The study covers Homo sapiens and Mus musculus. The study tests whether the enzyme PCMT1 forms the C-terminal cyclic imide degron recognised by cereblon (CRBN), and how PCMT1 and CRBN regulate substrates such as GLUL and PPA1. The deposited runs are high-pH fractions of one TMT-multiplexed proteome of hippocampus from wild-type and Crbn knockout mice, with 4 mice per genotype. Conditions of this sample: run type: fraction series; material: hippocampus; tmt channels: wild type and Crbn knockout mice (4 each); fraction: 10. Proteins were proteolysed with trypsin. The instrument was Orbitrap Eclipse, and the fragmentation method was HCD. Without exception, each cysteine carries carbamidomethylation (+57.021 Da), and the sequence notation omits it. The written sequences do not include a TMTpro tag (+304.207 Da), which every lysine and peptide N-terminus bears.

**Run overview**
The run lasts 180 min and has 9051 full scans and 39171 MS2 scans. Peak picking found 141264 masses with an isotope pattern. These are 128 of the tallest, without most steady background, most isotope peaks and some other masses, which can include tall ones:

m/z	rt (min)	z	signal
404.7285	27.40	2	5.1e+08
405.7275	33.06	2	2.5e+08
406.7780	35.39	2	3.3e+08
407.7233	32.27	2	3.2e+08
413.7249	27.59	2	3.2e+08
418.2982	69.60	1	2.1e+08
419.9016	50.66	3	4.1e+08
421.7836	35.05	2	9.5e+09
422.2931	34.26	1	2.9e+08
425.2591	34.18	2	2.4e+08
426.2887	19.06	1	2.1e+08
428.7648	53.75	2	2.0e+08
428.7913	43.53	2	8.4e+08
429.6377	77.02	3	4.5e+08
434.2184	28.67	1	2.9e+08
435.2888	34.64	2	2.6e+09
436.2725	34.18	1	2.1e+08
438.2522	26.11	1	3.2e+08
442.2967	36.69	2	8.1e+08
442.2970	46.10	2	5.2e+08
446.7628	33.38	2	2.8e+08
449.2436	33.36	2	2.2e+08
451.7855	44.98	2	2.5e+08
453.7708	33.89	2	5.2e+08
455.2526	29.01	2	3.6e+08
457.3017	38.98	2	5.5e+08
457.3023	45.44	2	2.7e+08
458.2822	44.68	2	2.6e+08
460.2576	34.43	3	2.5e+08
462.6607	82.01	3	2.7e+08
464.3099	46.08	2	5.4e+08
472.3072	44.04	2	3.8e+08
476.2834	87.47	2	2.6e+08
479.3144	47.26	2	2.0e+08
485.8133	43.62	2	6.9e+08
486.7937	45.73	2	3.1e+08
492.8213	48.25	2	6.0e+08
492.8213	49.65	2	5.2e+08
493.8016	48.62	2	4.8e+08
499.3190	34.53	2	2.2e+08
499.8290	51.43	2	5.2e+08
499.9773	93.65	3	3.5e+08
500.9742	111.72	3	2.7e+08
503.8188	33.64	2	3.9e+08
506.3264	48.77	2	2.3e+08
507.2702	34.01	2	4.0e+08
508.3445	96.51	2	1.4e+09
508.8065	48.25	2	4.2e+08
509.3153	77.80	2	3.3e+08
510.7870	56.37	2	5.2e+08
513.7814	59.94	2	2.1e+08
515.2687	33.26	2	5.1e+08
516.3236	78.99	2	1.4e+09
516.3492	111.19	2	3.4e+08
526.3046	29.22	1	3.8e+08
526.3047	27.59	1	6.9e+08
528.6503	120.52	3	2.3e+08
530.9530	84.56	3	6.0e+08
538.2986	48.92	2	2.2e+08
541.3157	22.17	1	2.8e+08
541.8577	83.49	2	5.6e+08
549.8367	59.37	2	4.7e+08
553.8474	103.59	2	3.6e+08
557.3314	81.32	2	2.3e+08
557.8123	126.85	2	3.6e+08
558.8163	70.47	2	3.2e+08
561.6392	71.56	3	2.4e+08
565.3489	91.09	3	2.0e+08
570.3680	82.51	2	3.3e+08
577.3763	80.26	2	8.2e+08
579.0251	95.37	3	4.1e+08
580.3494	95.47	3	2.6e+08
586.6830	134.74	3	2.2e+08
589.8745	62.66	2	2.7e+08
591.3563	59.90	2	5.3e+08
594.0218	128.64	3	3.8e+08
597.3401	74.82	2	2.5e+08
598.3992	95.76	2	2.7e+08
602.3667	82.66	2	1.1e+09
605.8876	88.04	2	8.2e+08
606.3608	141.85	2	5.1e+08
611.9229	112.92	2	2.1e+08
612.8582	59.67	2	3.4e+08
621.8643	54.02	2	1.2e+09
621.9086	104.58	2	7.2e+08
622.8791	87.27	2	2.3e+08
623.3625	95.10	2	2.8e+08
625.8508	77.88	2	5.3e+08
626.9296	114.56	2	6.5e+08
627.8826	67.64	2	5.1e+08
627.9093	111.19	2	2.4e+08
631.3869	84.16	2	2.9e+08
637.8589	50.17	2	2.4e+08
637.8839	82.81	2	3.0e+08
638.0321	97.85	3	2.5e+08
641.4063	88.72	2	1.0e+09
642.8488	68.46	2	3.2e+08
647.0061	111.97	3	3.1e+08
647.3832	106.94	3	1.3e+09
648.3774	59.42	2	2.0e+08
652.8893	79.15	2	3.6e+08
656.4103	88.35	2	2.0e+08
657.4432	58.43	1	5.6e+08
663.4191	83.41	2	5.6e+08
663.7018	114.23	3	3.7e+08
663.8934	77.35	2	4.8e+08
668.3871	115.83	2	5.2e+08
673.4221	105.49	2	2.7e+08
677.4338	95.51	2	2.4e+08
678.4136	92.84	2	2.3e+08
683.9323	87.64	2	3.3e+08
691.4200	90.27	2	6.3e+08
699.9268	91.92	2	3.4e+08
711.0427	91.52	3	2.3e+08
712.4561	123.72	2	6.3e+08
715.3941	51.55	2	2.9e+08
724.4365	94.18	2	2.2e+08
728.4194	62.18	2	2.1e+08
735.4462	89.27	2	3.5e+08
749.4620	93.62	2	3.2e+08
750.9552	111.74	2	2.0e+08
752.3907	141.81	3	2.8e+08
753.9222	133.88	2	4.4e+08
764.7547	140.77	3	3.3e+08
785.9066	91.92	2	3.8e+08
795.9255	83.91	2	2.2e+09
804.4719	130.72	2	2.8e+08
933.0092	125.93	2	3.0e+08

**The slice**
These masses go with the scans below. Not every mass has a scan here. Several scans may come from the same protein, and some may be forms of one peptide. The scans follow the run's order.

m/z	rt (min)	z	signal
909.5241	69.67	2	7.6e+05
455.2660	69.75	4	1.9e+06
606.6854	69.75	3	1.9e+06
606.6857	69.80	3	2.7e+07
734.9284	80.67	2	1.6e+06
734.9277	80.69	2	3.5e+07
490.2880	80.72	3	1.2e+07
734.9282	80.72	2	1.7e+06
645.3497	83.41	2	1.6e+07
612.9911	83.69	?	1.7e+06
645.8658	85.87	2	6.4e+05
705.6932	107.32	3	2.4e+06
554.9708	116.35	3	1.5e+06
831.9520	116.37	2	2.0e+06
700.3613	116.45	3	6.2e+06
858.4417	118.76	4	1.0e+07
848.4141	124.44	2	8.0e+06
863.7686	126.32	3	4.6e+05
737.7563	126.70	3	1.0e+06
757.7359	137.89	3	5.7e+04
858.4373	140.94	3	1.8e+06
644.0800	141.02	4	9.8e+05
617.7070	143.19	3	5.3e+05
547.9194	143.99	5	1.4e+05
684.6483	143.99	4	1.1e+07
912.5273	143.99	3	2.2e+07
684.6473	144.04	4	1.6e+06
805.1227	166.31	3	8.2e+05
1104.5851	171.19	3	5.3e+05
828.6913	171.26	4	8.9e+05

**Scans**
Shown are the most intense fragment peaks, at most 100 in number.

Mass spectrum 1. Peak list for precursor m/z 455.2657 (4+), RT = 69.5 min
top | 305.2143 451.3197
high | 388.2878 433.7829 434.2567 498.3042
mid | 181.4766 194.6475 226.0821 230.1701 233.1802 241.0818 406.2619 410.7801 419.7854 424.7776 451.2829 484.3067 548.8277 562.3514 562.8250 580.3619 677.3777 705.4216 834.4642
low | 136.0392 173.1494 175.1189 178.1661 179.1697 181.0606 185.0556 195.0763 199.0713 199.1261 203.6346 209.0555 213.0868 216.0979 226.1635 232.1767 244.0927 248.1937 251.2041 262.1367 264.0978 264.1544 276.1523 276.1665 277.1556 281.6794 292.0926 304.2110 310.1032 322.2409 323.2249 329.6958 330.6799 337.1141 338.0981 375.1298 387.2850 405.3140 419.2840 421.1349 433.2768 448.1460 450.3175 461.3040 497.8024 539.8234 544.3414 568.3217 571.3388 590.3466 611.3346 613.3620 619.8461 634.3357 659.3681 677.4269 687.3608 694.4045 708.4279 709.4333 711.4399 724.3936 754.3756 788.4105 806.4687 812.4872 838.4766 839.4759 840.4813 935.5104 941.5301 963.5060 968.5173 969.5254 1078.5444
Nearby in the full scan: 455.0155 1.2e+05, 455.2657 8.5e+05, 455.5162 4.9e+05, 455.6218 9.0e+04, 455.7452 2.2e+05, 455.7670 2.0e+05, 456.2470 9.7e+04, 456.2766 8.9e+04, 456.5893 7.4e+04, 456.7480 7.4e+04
Peak annotations: y1 +K 451.3197 | y1^2+ 226.1635 | y2 +E 580.3619 | y3 +N 694.4045 | b1 +E 434.2567 | b2^2+ +K 433.7829 | b3^2+ +E 498.3042 | b4^2+ +E 562.8250 | b5^2+ +N 619.8461 | y2-18 562.3514 | y2-18^2+ 281.6794 | y3-17 677.3777 | b2-18^2+ 424.7776 | b5-17^2+ 611.3346 | a1 406.2619 | cleaved tag 305.2143
Assignment: EKEENEK 0.98
Protein: Proteasome subunit alpha type-7 (Psma7, Q9Z2U0) (or a close relative)

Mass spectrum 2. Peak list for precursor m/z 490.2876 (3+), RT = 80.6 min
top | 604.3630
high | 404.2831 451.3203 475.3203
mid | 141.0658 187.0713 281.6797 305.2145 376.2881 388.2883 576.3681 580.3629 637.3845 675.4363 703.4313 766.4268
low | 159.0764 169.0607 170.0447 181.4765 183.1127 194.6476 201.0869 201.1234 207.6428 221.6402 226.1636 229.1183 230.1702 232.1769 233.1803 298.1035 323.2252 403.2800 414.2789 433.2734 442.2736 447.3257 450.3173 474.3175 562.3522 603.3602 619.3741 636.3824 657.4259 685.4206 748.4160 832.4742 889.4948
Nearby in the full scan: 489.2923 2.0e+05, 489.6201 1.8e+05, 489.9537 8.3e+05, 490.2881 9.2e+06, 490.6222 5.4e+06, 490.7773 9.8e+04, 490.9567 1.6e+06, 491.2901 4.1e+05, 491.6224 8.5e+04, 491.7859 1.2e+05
Peak annotations: y1 +K 451.3203 | y1^2+ 226.1636 | y2 +E 580.3629 | y3 +G 637.3845 | y4 +E 766.4268 | b1 +V 404.2831 | b2 +A 475.3203 | b3 +E 604.3630 | b4 +V 703.4313 | b5 +E 832.4742 | b6 +G 889.4948 | y2-18 562.3522 | y2-18^2+ 281.6797 | y3-18 619.3741 | y4-18 748.4160 | b4-18 685.4206 | a1 376.2881 | a2 447.3257 | a3 576.3681 | a4 675.4363 | internal EG-28 159.0764 | internal EG-18 169.0607 | internal EG 187.0713 | internal AE 201.0869 | internal EV-28 201.1234 | internal EV 229.1183 | cleaved tag 305.2145
Assignment: VAEVEGEK 0.99
Protein: Mitochondrial proton/calcium exchanger protein (Letm1, Q9Z2I0)

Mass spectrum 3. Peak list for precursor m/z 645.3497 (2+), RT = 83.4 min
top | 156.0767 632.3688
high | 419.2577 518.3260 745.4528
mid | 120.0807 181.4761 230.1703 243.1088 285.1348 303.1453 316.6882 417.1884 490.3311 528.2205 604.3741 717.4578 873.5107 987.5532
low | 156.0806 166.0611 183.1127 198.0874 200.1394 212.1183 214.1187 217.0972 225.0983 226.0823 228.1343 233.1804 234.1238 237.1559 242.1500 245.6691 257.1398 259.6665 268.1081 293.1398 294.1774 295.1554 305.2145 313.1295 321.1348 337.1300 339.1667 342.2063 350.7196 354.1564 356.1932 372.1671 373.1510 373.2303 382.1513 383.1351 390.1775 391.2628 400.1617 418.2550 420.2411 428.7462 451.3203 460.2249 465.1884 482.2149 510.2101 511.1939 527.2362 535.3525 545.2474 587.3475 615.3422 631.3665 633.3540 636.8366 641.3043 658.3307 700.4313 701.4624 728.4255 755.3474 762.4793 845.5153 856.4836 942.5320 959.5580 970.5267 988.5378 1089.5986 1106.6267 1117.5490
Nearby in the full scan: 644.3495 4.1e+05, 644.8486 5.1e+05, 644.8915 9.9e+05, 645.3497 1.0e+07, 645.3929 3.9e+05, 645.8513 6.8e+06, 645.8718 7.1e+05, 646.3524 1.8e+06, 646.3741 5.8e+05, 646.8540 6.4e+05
Peak annotations: y1 +H 156.0767 | y2 +F 303.1453 | y3 +N 417.1884 | y4 +Q 545.2474 | y5 +I 658.3307 | b1 +N 419.2577 | b2 +V 518.3260 | b3 +N 632.3688 | b4 +I 745.4528 | b5 +Q 873.5107 | b6 +N 987.5532 | y2-18 285.1348 | y3-17 400.1617 | y4-18 527.2362 | y4-17 528.2205 | y5-17 641.3043 | y6-17 755.3474 | b3-17 615.3422 | b4-17 728.4255 | b5-17 856.4836 | b6-17 970.5267 | a1 391.2628 | a2 490.3311 | a3 604.3741 | a4 717.4578 | a5 845.5153 | a6 959.5580 | p-17^2+ 636.8366 | internal NI-28 200.1394 | internal VN 214.1187 | internal NI 228.1343 | internal IQ 242.1500 | internal QN 243.1088 | internal NIQ 356.1932 | internal QNF 390.1775 | imm(F) 120.0807 | cleaved tag 305.2145
Assignment: NVNIQNFH 0.99
Protein: Alpha-actinin-1 (Actn1, Q7TPR4) (or a close relative)

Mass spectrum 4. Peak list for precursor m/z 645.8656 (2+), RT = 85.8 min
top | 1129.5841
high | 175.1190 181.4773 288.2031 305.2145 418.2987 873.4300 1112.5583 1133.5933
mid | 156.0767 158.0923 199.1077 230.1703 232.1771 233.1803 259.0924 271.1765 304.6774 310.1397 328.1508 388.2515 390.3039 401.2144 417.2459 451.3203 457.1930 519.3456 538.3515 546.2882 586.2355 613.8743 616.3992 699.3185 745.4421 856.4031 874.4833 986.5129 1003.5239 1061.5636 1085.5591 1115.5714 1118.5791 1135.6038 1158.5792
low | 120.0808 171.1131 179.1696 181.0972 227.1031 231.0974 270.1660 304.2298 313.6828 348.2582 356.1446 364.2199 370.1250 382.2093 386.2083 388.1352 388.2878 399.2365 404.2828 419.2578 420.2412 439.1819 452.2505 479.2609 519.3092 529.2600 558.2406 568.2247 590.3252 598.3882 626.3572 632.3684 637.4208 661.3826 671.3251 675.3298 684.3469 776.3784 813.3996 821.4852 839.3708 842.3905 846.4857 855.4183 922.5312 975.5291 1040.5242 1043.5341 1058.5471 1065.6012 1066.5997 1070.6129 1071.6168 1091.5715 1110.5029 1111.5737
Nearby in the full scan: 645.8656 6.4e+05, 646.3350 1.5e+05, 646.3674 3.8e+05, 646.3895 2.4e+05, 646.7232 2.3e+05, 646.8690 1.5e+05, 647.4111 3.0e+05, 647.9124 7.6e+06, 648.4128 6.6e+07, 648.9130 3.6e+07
Peak annotations: y1 +R 175.1190 | y2 +I 288.2031 | y3 +E 417.2459 | y4 +E 546.2882 | y5 +E 675.3298 | y6 +T 776.3784 | y7 +P 873.4300 | b1 +L 418.2987 | b3 +PT 616.3992 | b4 +E 745.4421 | b5 +E 874.4833 | b6 +E 1003.5239 | y1-17 158.0923 | y2-17 271.1765 | y3-18 399.2365 | y4-17 529.2600 | y7-18 855.4183 | y7-17 856.4031 | b3-18 598.3882 | a1 390.3039 | a5 846.4857 | a6 975.5291 | internal PTE-18 310.1397 | internal PTE 328.1508 | internal EEE-18 370.1250 | internal EEE 388.1352 | internal PTEE 457.1930 | internal PTEEE 586.2355 | internal PTEEEI 699.3185 | cleaved tag 305.2145
Assignment: LPTEEEIR 0.99
Protein: Transcription initiation factor TFIID subunit 1 (Taf1, Q80UV9) (or a close relative)

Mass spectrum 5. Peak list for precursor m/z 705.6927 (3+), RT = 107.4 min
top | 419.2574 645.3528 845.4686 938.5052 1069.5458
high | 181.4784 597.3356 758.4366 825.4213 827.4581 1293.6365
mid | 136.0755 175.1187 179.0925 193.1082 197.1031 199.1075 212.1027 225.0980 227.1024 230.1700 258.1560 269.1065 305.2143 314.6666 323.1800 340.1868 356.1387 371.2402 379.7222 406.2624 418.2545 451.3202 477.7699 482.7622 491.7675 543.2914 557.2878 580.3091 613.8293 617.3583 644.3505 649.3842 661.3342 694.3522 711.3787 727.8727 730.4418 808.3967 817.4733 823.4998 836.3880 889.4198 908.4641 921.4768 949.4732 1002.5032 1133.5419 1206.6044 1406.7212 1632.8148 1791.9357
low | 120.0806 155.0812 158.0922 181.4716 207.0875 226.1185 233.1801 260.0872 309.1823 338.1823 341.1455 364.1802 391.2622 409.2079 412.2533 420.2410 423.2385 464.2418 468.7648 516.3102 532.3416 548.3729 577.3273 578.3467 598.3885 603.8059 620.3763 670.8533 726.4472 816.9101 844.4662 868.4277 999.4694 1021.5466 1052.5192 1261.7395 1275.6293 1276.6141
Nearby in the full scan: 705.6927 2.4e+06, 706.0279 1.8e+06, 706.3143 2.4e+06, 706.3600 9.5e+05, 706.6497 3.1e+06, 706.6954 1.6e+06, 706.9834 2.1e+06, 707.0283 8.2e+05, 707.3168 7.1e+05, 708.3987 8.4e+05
Peak annotations: y1 +R 175.1187 | y5 661.3342 | y7 +NN 889.4198 | y8 +L 1002.5032 | y9 +M 1133.5419 | b1 +N 419.2574 | b2 +P 516.3102 | b3 +E 645.3528 | b4 +I 758.4366 | b5 +S 845.4686 | b6^2+ +H 491.7675 | b7^2+ +M 557.2878 | b8^2+ +L 613.8293 | b9^2+ +N 670.8533 | b10^2+ +N 727.8727 | y1-17 158.0922 | y2-64 258.1560 | y3-64 371.2402 | y5-64 597.3356 | y6-64 711.3787 | y7-64 825.4213 | y8-64 938.5052 | y9-64 1069.5458 | y10-64 1206.6044 | y11-64 1293.6365 | y12-64 1406.7212 | y14-64 1632.8148 | b5-18 827.4581 | b6-18^2+ 482.7622 | a1 391.2622 | a3 617.3583 | a4 730.4418 | a5 817.4733 | internal ISH 338.1823 | internal PEI 340.1868 | internal NPE 341.1455 | internal SHM 356.1387 | cleaved tag 305.2143
Assignment: NPEISHMLNNPELM[Oxidation]R 0.99
Protein: Ubiquilin-4 (Ubqln4, Q99NB8)

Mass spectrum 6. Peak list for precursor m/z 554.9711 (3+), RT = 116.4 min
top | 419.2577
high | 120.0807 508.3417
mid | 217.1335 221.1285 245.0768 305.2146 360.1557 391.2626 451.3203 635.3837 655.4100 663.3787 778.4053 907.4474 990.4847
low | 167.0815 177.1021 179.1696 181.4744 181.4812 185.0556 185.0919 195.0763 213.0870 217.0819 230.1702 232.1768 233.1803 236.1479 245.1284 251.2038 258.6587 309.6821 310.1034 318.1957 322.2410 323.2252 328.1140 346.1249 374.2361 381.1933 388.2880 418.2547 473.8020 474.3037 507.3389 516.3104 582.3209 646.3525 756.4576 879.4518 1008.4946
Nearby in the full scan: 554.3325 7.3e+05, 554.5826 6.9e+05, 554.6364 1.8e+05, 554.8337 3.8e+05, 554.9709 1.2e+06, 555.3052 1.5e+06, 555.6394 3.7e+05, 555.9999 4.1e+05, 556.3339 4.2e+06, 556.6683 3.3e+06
Peak annotations: y1 +K 451.3203 | y2 +G 508.3417 | y3 +F 655.4100 | y4 +T 756.4576 | b1 +N 419.2577 | b2 +P 516.3104 | b3 +F 663.3787 | b4 +D 778.4053 | b5 +E 907.4474 | b6 +T 1008.4946 | b3-17 646.3525 | b6-18 990.4847 | a1 391.2626 | a3 635.3837 | a5 879.4518 | internal DE-28 217.0819 | internal PF-28 217.1335 | internal DE 245.0768 | internal PF 245.1284 | internal DET-18 328.1140 | internal DET 346.1249 | internal PFD 360.1557 | imm(F) 120.0807 | cleaved tag 305.2146
Assignment: NPFDETFGK 0.99
Protein: Inner nuclear membrane protein Man1 (Lemd3, Q9WU40)

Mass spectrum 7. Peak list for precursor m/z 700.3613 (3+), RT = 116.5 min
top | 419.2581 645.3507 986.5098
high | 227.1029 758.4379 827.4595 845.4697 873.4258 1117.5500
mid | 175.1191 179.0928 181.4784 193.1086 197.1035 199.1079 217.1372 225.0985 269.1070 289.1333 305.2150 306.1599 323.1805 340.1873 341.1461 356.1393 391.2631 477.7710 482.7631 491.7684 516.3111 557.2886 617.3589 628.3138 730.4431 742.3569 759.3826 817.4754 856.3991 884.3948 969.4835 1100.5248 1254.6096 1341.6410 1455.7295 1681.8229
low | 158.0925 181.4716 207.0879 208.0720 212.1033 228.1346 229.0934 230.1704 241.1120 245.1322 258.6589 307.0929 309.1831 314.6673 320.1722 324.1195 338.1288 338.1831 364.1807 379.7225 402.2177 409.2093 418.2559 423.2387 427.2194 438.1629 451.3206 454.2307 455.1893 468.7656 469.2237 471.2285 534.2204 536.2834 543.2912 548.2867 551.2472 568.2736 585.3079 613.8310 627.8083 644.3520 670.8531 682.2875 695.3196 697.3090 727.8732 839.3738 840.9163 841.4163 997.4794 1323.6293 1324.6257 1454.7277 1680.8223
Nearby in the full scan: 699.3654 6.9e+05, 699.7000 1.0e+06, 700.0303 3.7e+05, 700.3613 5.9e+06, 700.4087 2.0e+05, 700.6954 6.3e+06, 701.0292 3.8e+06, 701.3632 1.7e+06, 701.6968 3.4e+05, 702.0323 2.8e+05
Against scan 5, the neutral mass is about 15.99 Da lighter. The peaks in common include that scan's b4, b5, b6^2+, b7^2+, b8^2+, b9^2+, b10^2+ and y1. Shifted by that mass: that scan's y7 to 873.4258, y8 to 986.5098, y9 to 1117.5500.
Peak annotations: y1 +R 175.1191 | y2 +M 306.1599 | y4 +EL 548.2867 | y6 +NP 759.3826 | y7 +N 873.4258 | y8 +L 986.5098 | y9 +M 1117.5500 | y10 +H 1254.6096 | y10^2+ 627.8083 | y11 +S 1341.6410 | b1 +N 419.2581 | b2 +P 516.3111 | b3 +E 645.3507 | b4 +I 758.4379 | b5 +S 845.4697 | b6^2+ +H 491.7684 | b7^2+ +M 557.2886 | b8^2+ +L 613.8310 | b9^2+ +N 670.8531 | b10 +N 1454.7277 | b10^2+ 727.8732 | b12 +PE 1680.8223 | b12^2+ 840.9163 | y1-17 158.0925 | y2-17 289.1333 | y3-17 402.2177 | y6-17 742.3569 | y7-17 856.3991 | y8-17 969.4835 | y9-17 1100.5248 | y11-18 1323.6293 | y11-17 1324.6257 | b5-18 827.4595 | b6-18^2+ 482.7631 | a1 391.2631 | a3 617.3589 | a4 730.4431 | a5 817.4754 | internal SH-28 197.1035 | internal PE-28 199.1079 | internal SH-18 207.0879 | internal NP 212.1033 | internal ML-28 217.1372 | internal SH 225.0985 | internal PE 227.1029 | internal LN 228.1346 | internal NN 229.0934 | internal HM-28 241.1120 | internal ML 245.1322 | internal HM 269.1070 | internal ISH-18 320.1722 | internal SHM-18 338.1288 | internal ISH 338.1831 | internal PEI 340.1873 | internal NPE 341.1461 | internal SHM 356.1393 | internal PEIS 427.2194 | internal NPEL 454.2307 | internal NNPE 455.1893 | internal ISHM 469.2237 | internal PELM 471.2285 | internal PEISHM 695.3196 | cleaved tag 305.2150 | b12^2+ iso1 841.4163 | b10 iso1 1455.7295 | b12 iso1 1681.8229
Assignment: NPEISHMLNNPELMR 0.99
Protein: Ubiquilin-4 (Ubqln4, Q99NB8)

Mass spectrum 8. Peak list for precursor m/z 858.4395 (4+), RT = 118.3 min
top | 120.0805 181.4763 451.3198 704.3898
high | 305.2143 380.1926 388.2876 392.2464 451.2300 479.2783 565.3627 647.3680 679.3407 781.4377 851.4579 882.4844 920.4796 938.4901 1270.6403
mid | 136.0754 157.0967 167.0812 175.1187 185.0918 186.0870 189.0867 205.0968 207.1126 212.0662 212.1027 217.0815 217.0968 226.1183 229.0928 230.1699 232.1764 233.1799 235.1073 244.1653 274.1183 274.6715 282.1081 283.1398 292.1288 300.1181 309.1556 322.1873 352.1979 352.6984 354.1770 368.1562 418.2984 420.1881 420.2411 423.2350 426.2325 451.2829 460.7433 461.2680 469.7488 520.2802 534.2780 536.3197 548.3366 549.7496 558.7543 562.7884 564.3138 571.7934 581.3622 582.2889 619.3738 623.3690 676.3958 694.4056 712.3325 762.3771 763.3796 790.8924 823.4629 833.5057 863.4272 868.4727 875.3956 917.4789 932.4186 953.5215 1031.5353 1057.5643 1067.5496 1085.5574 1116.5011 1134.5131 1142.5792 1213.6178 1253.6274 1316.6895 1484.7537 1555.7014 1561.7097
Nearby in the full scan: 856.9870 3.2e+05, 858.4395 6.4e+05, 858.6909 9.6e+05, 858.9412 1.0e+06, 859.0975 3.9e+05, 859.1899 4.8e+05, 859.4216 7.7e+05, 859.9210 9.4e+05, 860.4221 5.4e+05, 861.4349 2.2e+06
Peak annotations: y1 +K 451.3198 | y2 +N 565.3627 | y3 +E 694.4056 | y4 +S 781.4377 | y5 +T 882.4844 | y6 +A 953.5215 | y15^2+ 917.4789 | b1 +S 392.2464 | b2 +S 479.2783 | b4 +PA 647.3680 | b5 +G 704.3898 | b6 +F 851.4579 | b7 +S 938.4901 | b8 +F 1085.5574 | b9 +G 1142.5792 | b10 +A 1213.6178 | b11 +G 1270.6403 | y2-17^2+ 274.6715 | y3-18 676.3958 | y9-17 1253.6274 | b2-18 461.2680 | b7-18 920.4796 | b8-18 1067.5496 | a2 451.2829 | a3 548.3366 | a4 619.3738 | a6 823.4629 | a8 1057.5643 | internal GV 157.0967 | internal SP-18 167.0812 | internal SP 185.0918 | internal NA 186.0870 | internal TS 189.0867 | internal GF 205.0968 | internal FS-28 207.1126 | internal NP 212.1027 | internal DT 217.0815 | internal FS-18 217.0968 | internal PAG 226.1183 | internal NN 229.0928 | internal FS 235.1073 | internal GFS-18 274.1183 | internal PNA 283.1398 | internal GFS 292.1288 | internal NPP 309.1556 | internal PNAA 354.1770 | internal PPNA 380.1926 | internal PPNAA 451.2300 | internal PPNAAI 564.3138 | internal PNAAID 582.2889 | imm(F) 120.0805 | cleaved tag 305.2143
Assignment: SSPAGFSFGAGVNNPPNAAIDTTATSENK 0.99
Protein: Nuclear pore complex protein Nup153 (Nup153, E9Q3G8)

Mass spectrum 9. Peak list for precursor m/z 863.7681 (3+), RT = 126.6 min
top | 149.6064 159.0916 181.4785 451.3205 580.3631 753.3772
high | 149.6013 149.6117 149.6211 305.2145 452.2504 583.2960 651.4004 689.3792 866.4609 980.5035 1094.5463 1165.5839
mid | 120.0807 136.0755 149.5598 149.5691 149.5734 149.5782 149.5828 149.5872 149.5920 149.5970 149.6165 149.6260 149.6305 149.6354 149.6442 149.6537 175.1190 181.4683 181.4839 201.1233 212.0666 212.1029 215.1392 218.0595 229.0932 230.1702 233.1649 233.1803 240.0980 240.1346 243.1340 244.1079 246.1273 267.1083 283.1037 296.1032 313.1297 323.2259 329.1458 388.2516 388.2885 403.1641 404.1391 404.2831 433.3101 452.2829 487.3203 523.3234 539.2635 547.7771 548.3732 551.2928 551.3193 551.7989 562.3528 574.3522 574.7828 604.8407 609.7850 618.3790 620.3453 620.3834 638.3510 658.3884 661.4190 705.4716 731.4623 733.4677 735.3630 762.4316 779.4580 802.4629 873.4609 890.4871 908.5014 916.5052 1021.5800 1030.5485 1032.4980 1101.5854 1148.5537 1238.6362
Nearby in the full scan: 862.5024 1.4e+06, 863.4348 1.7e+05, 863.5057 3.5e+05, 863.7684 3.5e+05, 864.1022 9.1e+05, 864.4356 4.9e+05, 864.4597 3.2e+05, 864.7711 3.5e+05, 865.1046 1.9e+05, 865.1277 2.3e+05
Peak annotations: y1 +K 451.3205 | y2 +E 580.3631 | y3 +A 651.4004 | y4 +Q 779.4580 | y5 +E 908.5014 | y6 +L 1021.5800 | y8 +GC 1238.6362 | b1 +M[Oxidation] 452.2504 | b2 +V 551.3193 | b3 +S 638.3510 | b4 +D 753.3772 | b5 +I 866.4609 | b6 +N 980.5035 | b7 +N 1094.5463 | b8 +A 1165.5839 | y1-18 433.3101 | y2-18 562.3528 | y4-17 762.4316 | y5-18 890.4871 | b2-64 487.3203 | b3-64 574.3522 | b3-18 620.3453 | b4-64 689.3792 | b4-18 735.3630 | b5-64 802.4629 | b6-64 916.5052 | b7-64 1030.5485 | b8-64 1101.5854 | b8-17 1148.5537 | a2 523.3234 | internal EQA 329.1458 | internal CLE 403.1641 | internal WGC 404.1391 | imm(W) 159.0916 | cleaved tag 305.2145
Assignment: M[Oxidation]VSDINNAWGCLEQAEK 0.99
Protein: Alpha-actinin-1 (Actn1, Q7TPR4)

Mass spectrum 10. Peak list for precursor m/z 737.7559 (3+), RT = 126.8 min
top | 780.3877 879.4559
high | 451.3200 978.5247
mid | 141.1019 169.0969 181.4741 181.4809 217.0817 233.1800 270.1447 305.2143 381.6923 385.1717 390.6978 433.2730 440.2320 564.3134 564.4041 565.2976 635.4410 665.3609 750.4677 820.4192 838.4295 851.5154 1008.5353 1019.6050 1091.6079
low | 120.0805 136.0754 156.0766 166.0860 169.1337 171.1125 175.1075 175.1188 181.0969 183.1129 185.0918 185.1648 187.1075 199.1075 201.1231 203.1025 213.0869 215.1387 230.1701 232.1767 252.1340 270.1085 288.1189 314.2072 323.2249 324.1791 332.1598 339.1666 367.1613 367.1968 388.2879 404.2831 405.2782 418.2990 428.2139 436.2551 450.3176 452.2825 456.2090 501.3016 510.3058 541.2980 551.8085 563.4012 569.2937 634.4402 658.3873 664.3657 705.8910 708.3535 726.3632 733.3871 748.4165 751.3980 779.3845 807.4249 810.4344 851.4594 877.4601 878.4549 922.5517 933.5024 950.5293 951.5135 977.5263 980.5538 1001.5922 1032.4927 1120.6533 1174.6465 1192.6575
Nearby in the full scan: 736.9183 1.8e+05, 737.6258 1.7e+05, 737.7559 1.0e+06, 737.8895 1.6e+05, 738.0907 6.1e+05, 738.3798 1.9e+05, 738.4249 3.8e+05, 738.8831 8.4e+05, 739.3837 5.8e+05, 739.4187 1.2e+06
Peak annotations: y1 +K 451.3200 | y2 +L 564.4041 | y3 +A 635.4410 | y4 +D 750.4677 | y5 +T 851.5154 | y6 +A 922.5517 | y7 +P 1019.6050 | y7^2+ 510.3058 | y8 +T 1120.6533 | b1 +Q 433.2730 | b2 +M 564.3134 | b3 +T 665.3609 | b4 +D 780.3877 | b5 +V 879.4559 | b6 +V 978.5247 | b7 +L 1091.6079 | b8 +T 1192.6575 | y7-18 1001.5922 | y7-18^2+ 501.3016 | y10-17^2+ 658.3873 | b8-18 1174.6465 | a1 405.2782 | a5 851.4594 | a6 950.5293 | internal PA-28 141.1019 | internal PA 169.0969 | internal TP-28 171.1125 | internal TP-18 181.0969 | internal TP 199.1075 | internal LT 215.1387 | internal TD 217.0817 | internal TPA-18 252.1340 | internal ATD-18 270.1085 | internal TPA 270.1447 | internal ATD 288.1189 | internal VLT 314.2072 | internal PATD 385.1717 | internal PATDA 456.2090 | internal PATDAL 569.2937 | cleaved tag 305.2143
Assignment: QMTDVVLTPATDALK 0.99
Protein: Nuclear pore complex protein Nup93 (Nup93, Q8BJ71)

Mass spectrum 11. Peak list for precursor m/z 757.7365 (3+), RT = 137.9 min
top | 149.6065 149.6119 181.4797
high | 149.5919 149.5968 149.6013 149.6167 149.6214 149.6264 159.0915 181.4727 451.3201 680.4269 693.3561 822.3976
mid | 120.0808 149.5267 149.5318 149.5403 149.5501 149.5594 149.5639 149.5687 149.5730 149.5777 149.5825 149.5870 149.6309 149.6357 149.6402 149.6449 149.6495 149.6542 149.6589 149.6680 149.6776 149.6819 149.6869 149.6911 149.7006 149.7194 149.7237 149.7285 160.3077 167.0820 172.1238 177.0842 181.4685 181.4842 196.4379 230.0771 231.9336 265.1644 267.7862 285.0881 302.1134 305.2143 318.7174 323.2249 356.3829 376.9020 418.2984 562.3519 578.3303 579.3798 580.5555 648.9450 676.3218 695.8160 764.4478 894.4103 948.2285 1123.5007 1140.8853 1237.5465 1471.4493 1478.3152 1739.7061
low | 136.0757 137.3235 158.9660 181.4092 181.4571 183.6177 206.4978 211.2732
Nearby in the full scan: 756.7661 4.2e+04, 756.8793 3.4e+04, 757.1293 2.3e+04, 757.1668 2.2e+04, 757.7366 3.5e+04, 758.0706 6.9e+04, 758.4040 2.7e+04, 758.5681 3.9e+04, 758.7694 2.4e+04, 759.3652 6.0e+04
Peak annotations: y1 +K 451.3201 | y2 +Q 579.3798 | y3 +T 680.4269 | b1 +I 418.2984 | b2 +C 578.3303 | b3 +D 693.3561 | b4 +Q[Deamidated] 822.3976 | b6 +WD 1123.5007 | b7 +N 1237.5465 | y2-17 562.3519 | imm(W) 159.0915 | cleaved tag 305.2143
Assignment: ICDQ[Deamidated]WDNLGALTQK 0.99
Protein: Alpha-actinin-1 (Actn1, Q7TPR4)

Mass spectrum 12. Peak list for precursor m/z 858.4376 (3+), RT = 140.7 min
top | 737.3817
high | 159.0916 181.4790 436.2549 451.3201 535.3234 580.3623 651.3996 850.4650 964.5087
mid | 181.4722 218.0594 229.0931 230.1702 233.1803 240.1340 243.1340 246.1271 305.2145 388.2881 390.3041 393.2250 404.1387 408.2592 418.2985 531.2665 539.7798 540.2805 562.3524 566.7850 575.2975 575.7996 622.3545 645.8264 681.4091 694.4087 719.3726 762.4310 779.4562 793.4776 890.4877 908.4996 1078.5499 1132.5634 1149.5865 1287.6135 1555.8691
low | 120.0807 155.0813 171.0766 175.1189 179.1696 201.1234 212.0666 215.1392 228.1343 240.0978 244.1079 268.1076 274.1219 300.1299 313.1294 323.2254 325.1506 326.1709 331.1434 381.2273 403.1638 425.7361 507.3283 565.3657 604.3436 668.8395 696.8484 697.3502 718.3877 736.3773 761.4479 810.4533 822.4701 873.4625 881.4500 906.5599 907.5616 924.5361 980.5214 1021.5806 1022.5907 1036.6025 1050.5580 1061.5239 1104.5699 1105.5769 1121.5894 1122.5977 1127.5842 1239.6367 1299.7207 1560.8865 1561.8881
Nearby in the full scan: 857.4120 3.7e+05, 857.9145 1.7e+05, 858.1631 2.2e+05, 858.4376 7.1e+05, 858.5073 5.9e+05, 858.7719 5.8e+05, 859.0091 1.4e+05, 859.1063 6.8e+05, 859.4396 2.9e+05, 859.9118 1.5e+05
Compared with scan 9, the neutral mass is about 15.99 Da lighter. Shared peaks include that scan's y1, y2, y3, y4, y5 and y6. Moved by the same mass: scan 9's b1 to 436.2549, b2 to 535.3234, b3 to 622.3545, b4 to 737.3817, b5 to 850.4650.
Peak annotations: y1 +K 451.3201 | y2 +E 580.3623 | y3 +A 651.3996 | y4 +Q 779.4562 | y5 +E 908.4996 | y6 +L 1021.5806 | b1 +M 436.2549 | b2 +V 535.3234 | b3 +S 622.3545 | b4 +D 737.3817 | b5 +I 850.4650 | b6 +N 964.5087 | b7 +N 1078.5499 | b8 +A 1149.5865 | y2-18 562.3524 | y4-18 761.4479 | y4-17 762.4310 | y4-18^2+ 381.2273 | y5-18 890.4877 | b3-18 604.3436 | b4-18 719.3726 | b7-17 1061.5239 | b8-17 1132.5634 | a1 408.2592 | a2 507.3283 | a5 822.4701 | a7 1050.5580 | a8 1121.5894 | internal LE-28 215.1392 | internal GC 218.0594 | internal IN 228.1343 | internal NN 229.0931 | internal LE 243.1340 | internal WG 244.1079 | internal CL-28 246.1271 | internal CL 274.1219 | internal NNA 300.1299 | internal GCL 331.1434 | internal CLE 403.1638 | internal WGC 404.1387 | imm(W) 159.0916 | cleaved tag 305.2145 | y6 iso1 1022.5907 | a8 iso1 1122.5977
Assignment: MVSDINNAWGCLEQAEK 0.99
Protein: Alpha-actinin-1 (Actn1, Q7TPR4)

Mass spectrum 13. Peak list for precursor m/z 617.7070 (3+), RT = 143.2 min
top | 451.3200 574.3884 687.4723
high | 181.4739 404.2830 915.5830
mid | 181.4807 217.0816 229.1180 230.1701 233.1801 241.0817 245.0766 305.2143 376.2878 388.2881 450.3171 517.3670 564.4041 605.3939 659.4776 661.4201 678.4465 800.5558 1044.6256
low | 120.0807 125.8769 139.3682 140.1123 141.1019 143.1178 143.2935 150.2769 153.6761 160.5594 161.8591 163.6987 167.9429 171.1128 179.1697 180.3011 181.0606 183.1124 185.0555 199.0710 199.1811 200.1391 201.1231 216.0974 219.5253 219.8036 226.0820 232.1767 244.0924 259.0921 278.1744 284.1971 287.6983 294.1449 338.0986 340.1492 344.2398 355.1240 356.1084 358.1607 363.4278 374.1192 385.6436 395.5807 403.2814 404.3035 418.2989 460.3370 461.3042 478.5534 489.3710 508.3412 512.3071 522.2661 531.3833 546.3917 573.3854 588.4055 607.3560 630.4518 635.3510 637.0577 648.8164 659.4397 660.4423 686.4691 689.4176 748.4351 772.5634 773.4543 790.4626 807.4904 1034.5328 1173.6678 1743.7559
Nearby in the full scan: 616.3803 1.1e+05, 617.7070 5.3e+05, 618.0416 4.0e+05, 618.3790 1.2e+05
Peak annotations: y1 +K 451.3200 | y2 +I 564.4041 | y3 +N 678.4465 | y4 +E 807.4904 | b1 +V 404.2830 | b2 +L 517.3670 | b3 +G 574.3884 | b4 +L 687.4723 | b5 +L 800.5558 | b6 +D 915.5830 | b7 +E 1044.6256 | b8 +E 1173.6678 | y3-17 661.4201 | y4-17 790.4626 | y6-17 1034.5328 | a1 376.2878 | a2 489.3710 | a3 546.3917 | a4 659.4776 | a5 772.5634 | internal LG-28 143.1178 | internal LG 171.1128 | internal LD-28 201.1231 | internal EN-28 216.0974 | internal DE-28 217.0816 | internal EN-18 226.0820 | internal LD 229.1180 | internal EE-18 241.0817 | internal EN 244.0924 | internal DE 245.0766 | internal EE 259.0921 | internal LGL 284.1971 | internal LDE-18 340.1492 | internal DEE-18 356.1084 | internal LDE 358.1607 | internal DEE 374.1192 | cleaved tag 305.2143
Assignment: VLGLLDEENIK 0.99
Protein: ABC-type organic anion transporter ABCA8B (Abca8b, Q8K440)

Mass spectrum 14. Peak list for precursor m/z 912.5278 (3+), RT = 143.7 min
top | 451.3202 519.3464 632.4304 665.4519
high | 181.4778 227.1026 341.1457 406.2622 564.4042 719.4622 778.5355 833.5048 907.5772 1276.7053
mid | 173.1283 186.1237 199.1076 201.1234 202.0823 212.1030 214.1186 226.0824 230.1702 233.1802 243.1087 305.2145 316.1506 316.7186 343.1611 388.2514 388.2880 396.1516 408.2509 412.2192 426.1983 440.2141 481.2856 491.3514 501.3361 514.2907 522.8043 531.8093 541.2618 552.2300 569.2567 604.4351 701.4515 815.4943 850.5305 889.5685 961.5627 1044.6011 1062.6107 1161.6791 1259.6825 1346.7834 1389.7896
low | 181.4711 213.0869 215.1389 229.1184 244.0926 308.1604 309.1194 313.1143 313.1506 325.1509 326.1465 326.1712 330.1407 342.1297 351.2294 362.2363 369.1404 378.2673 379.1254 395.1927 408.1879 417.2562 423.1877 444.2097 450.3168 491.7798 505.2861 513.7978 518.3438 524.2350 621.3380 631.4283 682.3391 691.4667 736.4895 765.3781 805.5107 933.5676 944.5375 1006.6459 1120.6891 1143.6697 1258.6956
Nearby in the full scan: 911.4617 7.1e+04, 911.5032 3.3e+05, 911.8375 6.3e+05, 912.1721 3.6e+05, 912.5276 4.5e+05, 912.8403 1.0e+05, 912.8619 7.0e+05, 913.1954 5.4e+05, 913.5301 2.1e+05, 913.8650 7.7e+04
Peak annotations: y1 +K 451.3202 | y2 +L 564.4042 | y3 +T 665.4519 | y4 +I 778.5355 | y5 +E 907.5772 | y6 +V 1006.6459 | y7 +N 1120.6891 | y9 +PE 1346.7834 | b1 +T 406.2622 | b2 +I 519.3464 | b3 +L 632.4304 | b4 +S 719.4622 | b5 +N 833.5048 | b6 +Q 961.5627 | b7 +T 1062.6107 | b8 +V 1161.6791 | b9 +D 1276.7053 | b10 +I 1389.7896 | y5-18 889.5685 | b2-18 501.3361 | b4-18 701.4515 | b5-18 815.4943 | b6-17 944.5375 | b7-18 1044.6011 | b8-18 1143.6697 | b9-18 1258.6956 | b9-17 1259.6825 | a1 378.2673 | a2 491.3514 | a3 604.4351 | a4 691.4667 | a5 805.5107 | a6 933.5676 | internal LS-28 173.1283 | internal NV-28 186.1237 | internal PE-28 199.1076 | internal LS 201.1234 | internal SN 202.0823 | internal NV 214.1186 | internal IT 215.1389 | internal EN-18 226.0824 | internal PE 227.1026 | internal DI 229.1184 | internal NQ 243.1087 | internal EN 244.0926 | internal TVD 316.1506 | internal ENV-18 325.1509 | internal DIP 326.1712 | internal SNQ 330.1407 | internal PEN 341.1457 | internal ENV 343.1611 | internal PENV 440.2141 | internal QTVD 444.2097 | internal PENVE 569.2567 | internal PENVEI 682.3391 | cleaved tag 305.2145
Assignment: TILSNQTVDIPENVEITLK 0.99
Protein: Large ribosomal subunit protein uL6 (Rpl9, P51410)

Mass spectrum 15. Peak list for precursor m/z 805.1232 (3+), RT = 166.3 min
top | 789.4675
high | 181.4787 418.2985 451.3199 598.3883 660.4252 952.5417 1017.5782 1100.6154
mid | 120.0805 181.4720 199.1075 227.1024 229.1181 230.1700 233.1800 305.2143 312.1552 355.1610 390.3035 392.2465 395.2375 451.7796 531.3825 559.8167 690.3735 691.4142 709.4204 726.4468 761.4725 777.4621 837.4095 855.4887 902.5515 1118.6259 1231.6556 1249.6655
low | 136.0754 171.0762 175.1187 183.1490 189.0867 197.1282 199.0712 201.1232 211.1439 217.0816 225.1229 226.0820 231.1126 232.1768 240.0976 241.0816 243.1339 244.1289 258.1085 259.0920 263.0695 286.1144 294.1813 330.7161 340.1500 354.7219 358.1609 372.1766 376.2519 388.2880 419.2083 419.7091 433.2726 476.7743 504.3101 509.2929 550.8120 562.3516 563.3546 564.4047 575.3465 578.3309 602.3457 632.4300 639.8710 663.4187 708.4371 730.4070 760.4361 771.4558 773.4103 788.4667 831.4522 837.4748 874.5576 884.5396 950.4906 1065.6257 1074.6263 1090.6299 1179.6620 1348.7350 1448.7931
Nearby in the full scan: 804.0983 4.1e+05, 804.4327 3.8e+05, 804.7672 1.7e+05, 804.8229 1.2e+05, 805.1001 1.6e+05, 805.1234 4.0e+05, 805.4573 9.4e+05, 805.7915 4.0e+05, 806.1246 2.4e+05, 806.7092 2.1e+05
Peak annotations: y1 +K 451.3199 | y2 +F 598.3883 | y3 +Q 726.4468 | y4 +E 855.4887 | y5 +P 952.5417 | y5^2+ 476.7743 | y6 +L 1065.6257 | b1 +I 418.2985 | b2 +L 531.3825 | b3 +E 660.4252 | b4 +E 789.4675 | b5 +I 902.5515 | b6 +D 1017.5782 | b7 +T 1118.6259 | b8 +M 1249.6655 | b9 +V 1348.7350 | y3-18 708.4371 | y3-17 709.4204 | y4-18 837.4748 | b4-18 771.4558 | b5-18 884.5396 | b7-18 1100.6154 | b8-18 1231.6556 | a1 390.3035 | a3 632.4300 | a4 761.4725 | a5 874.5576 | a7 1090.6299 | internal LP-28 183.1490 | internal DT-28 189.0867 | internal DT-18 199.0712 | internal PE-28 199.1075 | internal ID-28 201.1232 | internal LP 211.1439 | internal DT 217.0816 | internal LE-18 225.1229 | internal PE 227.1024 | internal ID 229.1181 | internal EQ-18 240.0976 | internal EE-18 241.0816 | internal LE 243.1339 | internal EQ 258.1085 | internal EE 259.0920 | internal EID-18 340.1500 | internal PEQ 355.1610 | internal EID 358.1609 | internal LEE 372.1766 | imm(F) 120.0805 | cleaved tag 305.2143
Assignment: ILEEIDTMVLPEQFK 0.99
Protein: BAG family molecular chaperone regulator 1 (Bag1, Q60739)

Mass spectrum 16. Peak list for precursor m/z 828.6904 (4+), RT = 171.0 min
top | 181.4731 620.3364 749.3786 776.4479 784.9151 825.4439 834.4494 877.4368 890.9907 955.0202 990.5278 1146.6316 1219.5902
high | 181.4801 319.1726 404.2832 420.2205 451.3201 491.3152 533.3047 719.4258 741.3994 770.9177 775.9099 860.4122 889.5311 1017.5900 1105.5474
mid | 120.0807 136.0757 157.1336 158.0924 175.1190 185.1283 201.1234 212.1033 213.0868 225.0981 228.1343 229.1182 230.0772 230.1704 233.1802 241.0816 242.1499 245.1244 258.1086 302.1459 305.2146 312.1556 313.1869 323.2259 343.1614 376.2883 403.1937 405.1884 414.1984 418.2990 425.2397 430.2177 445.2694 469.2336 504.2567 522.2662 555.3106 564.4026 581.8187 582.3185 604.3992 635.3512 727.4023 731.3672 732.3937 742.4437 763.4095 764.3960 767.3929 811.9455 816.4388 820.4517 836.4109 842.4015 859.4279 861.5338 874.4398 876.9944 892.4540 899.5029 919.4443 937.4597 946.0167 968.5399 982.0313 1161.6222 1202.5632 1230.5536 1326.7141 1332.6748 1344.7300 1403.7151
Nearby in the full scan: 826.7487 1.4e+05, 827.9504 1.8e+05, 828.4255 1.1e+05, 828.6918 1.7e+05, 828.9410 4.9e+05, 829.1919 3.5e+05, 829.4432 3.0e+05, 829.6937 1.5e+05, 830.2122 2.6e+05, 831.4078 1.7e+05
Peak annotations: y1 +R 175.1190 | y3 +GS 319.1726 | y4 +T 420.2205 | y5 +L 533.3047 | y6 +S 620.3364 | y7 +E 749.3786 | y8 +Q 877.4368 | y9 +L 990.5278 | y10 +D 1105.5474 | y11 +N 1219.5902 | y12 +L 1332.6748 | y13 +A 1403.7151 | b1 +V 404.2832 | b2 +S 491.3152 | b3 +L 604.3992 | b4 +D 719.4258 | b5 +G 776.4479 | b6 +L 889.5311 | b7 +Q 1017.5900 | b8 +E 1146.6316 | b10 +PT 1344.7300 | b11^2+ +H 741.3994 | b12^2+ +S 784.9151 | b13^2+ +V 834.4494 | b14^2+ +L 890.9907 | b15^2+ +Q 955.0202 | b19^2+ 1161.6222 | y1-17 158.0924 | y2-17 245.1244 | y3-17 302.1459 | y4-17 403.1937 | y7-18 731.3672 | y8-18 859.4279 | y8-17 860.4122 | y8-18^2+ 430.2177 | y11-17 1202.5632 | b10-18 1326.7141 | b11-18^2+ 732.3937 | b12-18^2+ 775.9099 | b13-18^2+ 825.4439 | b15-18^2+ 946.0167 | b16-17^2+ 982.0313 | a1 376.2883 | a6 861.5338 | internal AL-28 157.1336 | internal AL 185.1283 | internal SL 201.1234 | internal HS 225.0981 | internal LN 228.1343 | internal LD 229.1182 | internal ND 230.0772 | internal LQ 242.1499 | internal QE 258.1086 | internal LQA 313.1869 | internal LND 343.1614 | internal DGLQ 414.1984 | internal PTHSV 522.2662 | internal PTHSVL 635.3512 | cleaved tag 305.2146
Assignment: VSLDGLQEPTHSVLQALNDLQESLTGSR 0.99
Protein: Armadillo repeat-containing protein 6 (Armc6, Q8BNU0)

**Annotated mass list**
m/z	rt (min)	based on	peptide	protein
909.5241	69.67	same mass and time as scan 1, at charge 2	EKEENEK	Psma7 (or a close relative)
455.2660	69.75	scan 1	EKEENEK	Psma7 (or a close relative)
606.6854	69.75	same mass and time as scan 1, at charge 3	EKEENEK	Psma7 (or a close relative)
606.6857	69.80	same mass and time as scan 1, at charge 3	EKEENEK	Psma7 (or a close relative)
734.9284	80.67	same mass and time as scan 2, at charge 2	VAEVEGEK	Letm1
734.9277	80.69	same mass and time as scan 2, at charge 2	VAEVEGEK	Letm1
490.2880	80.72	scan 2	VAEVEGEK	Letm1
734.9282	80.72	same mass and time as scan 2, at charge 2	VAEVEGEK	Letm1
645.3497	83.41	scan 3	NVNIQNFH	Actn1 (or a close relative)
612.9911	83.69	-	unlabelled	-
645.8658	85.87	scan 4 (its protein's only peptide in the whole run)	LPTEEEIR	Taf1 (or a close relative) (rests on one peptide)
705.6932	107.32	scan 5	NPEISHMLNNPELM[Oxidation]R	Ubqln4
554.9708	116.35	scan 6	NPFDETFGK	Lemd3
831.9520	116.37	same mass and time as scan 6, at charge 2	NPFDETFGK	Lemd3
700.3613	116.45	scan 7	NPEISHMLNNPELMR	Ubqln4
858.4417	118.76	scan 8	SSPAGFSFGAGVNNPPNAAIDTTATSENK	Nup153
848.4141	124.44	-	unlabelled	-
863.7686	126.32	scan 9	M[Oxidation]VSDINNAWGCLEQAEK	Actn1
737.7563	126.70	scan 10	QMTDVVLTPATDALK	Nup93
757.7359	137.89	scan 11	ICDQ[Deamidated]WDNLGALTQK	Actn1
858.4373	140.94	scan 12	MVSDINNAWGCLEQAEK	Actn1
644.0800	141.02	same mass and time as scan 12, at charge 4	MVSDINNAWGCLEQAEK	Actn1
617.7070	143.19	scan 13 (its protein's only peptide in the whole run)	VLGLLDEENIK	Abca8b (rests on one peptide)
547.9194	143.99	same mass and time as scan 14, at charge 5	TILSNQTVDIPENVEITLK	Rpl9
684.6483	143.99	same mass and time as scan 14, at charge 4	TILSNQTVDIPENVEITLK	Rpl9
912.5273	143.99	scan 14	TILSNQTVDIPENVEITLK	Rpl9
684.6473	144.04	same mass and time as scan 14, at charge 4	TILSNQTVDIPENVEITLK	Rpl9
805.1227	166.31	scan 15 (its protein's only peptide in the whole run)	ILEEIDTMVLPEQFK	Bag1 (rests on one peptide)
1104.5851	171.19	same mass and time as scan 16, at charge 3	VSLDGLQEPTHSVLQALNDLQESLTGSR	Armc6
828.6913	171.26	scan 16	VSLDGLQEPTHSVLQALNDLQESLTGSR	Armc6

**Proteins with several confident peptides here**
- Scans 3, 9, 11 and 12: 3 peptides of Alpha-actinin-1 (Actn1, Q7TPR4). These scans cover residues 163-170, 360-376 and 479-492 of its 892 residues. 1 of the peptides could also come from a close relative.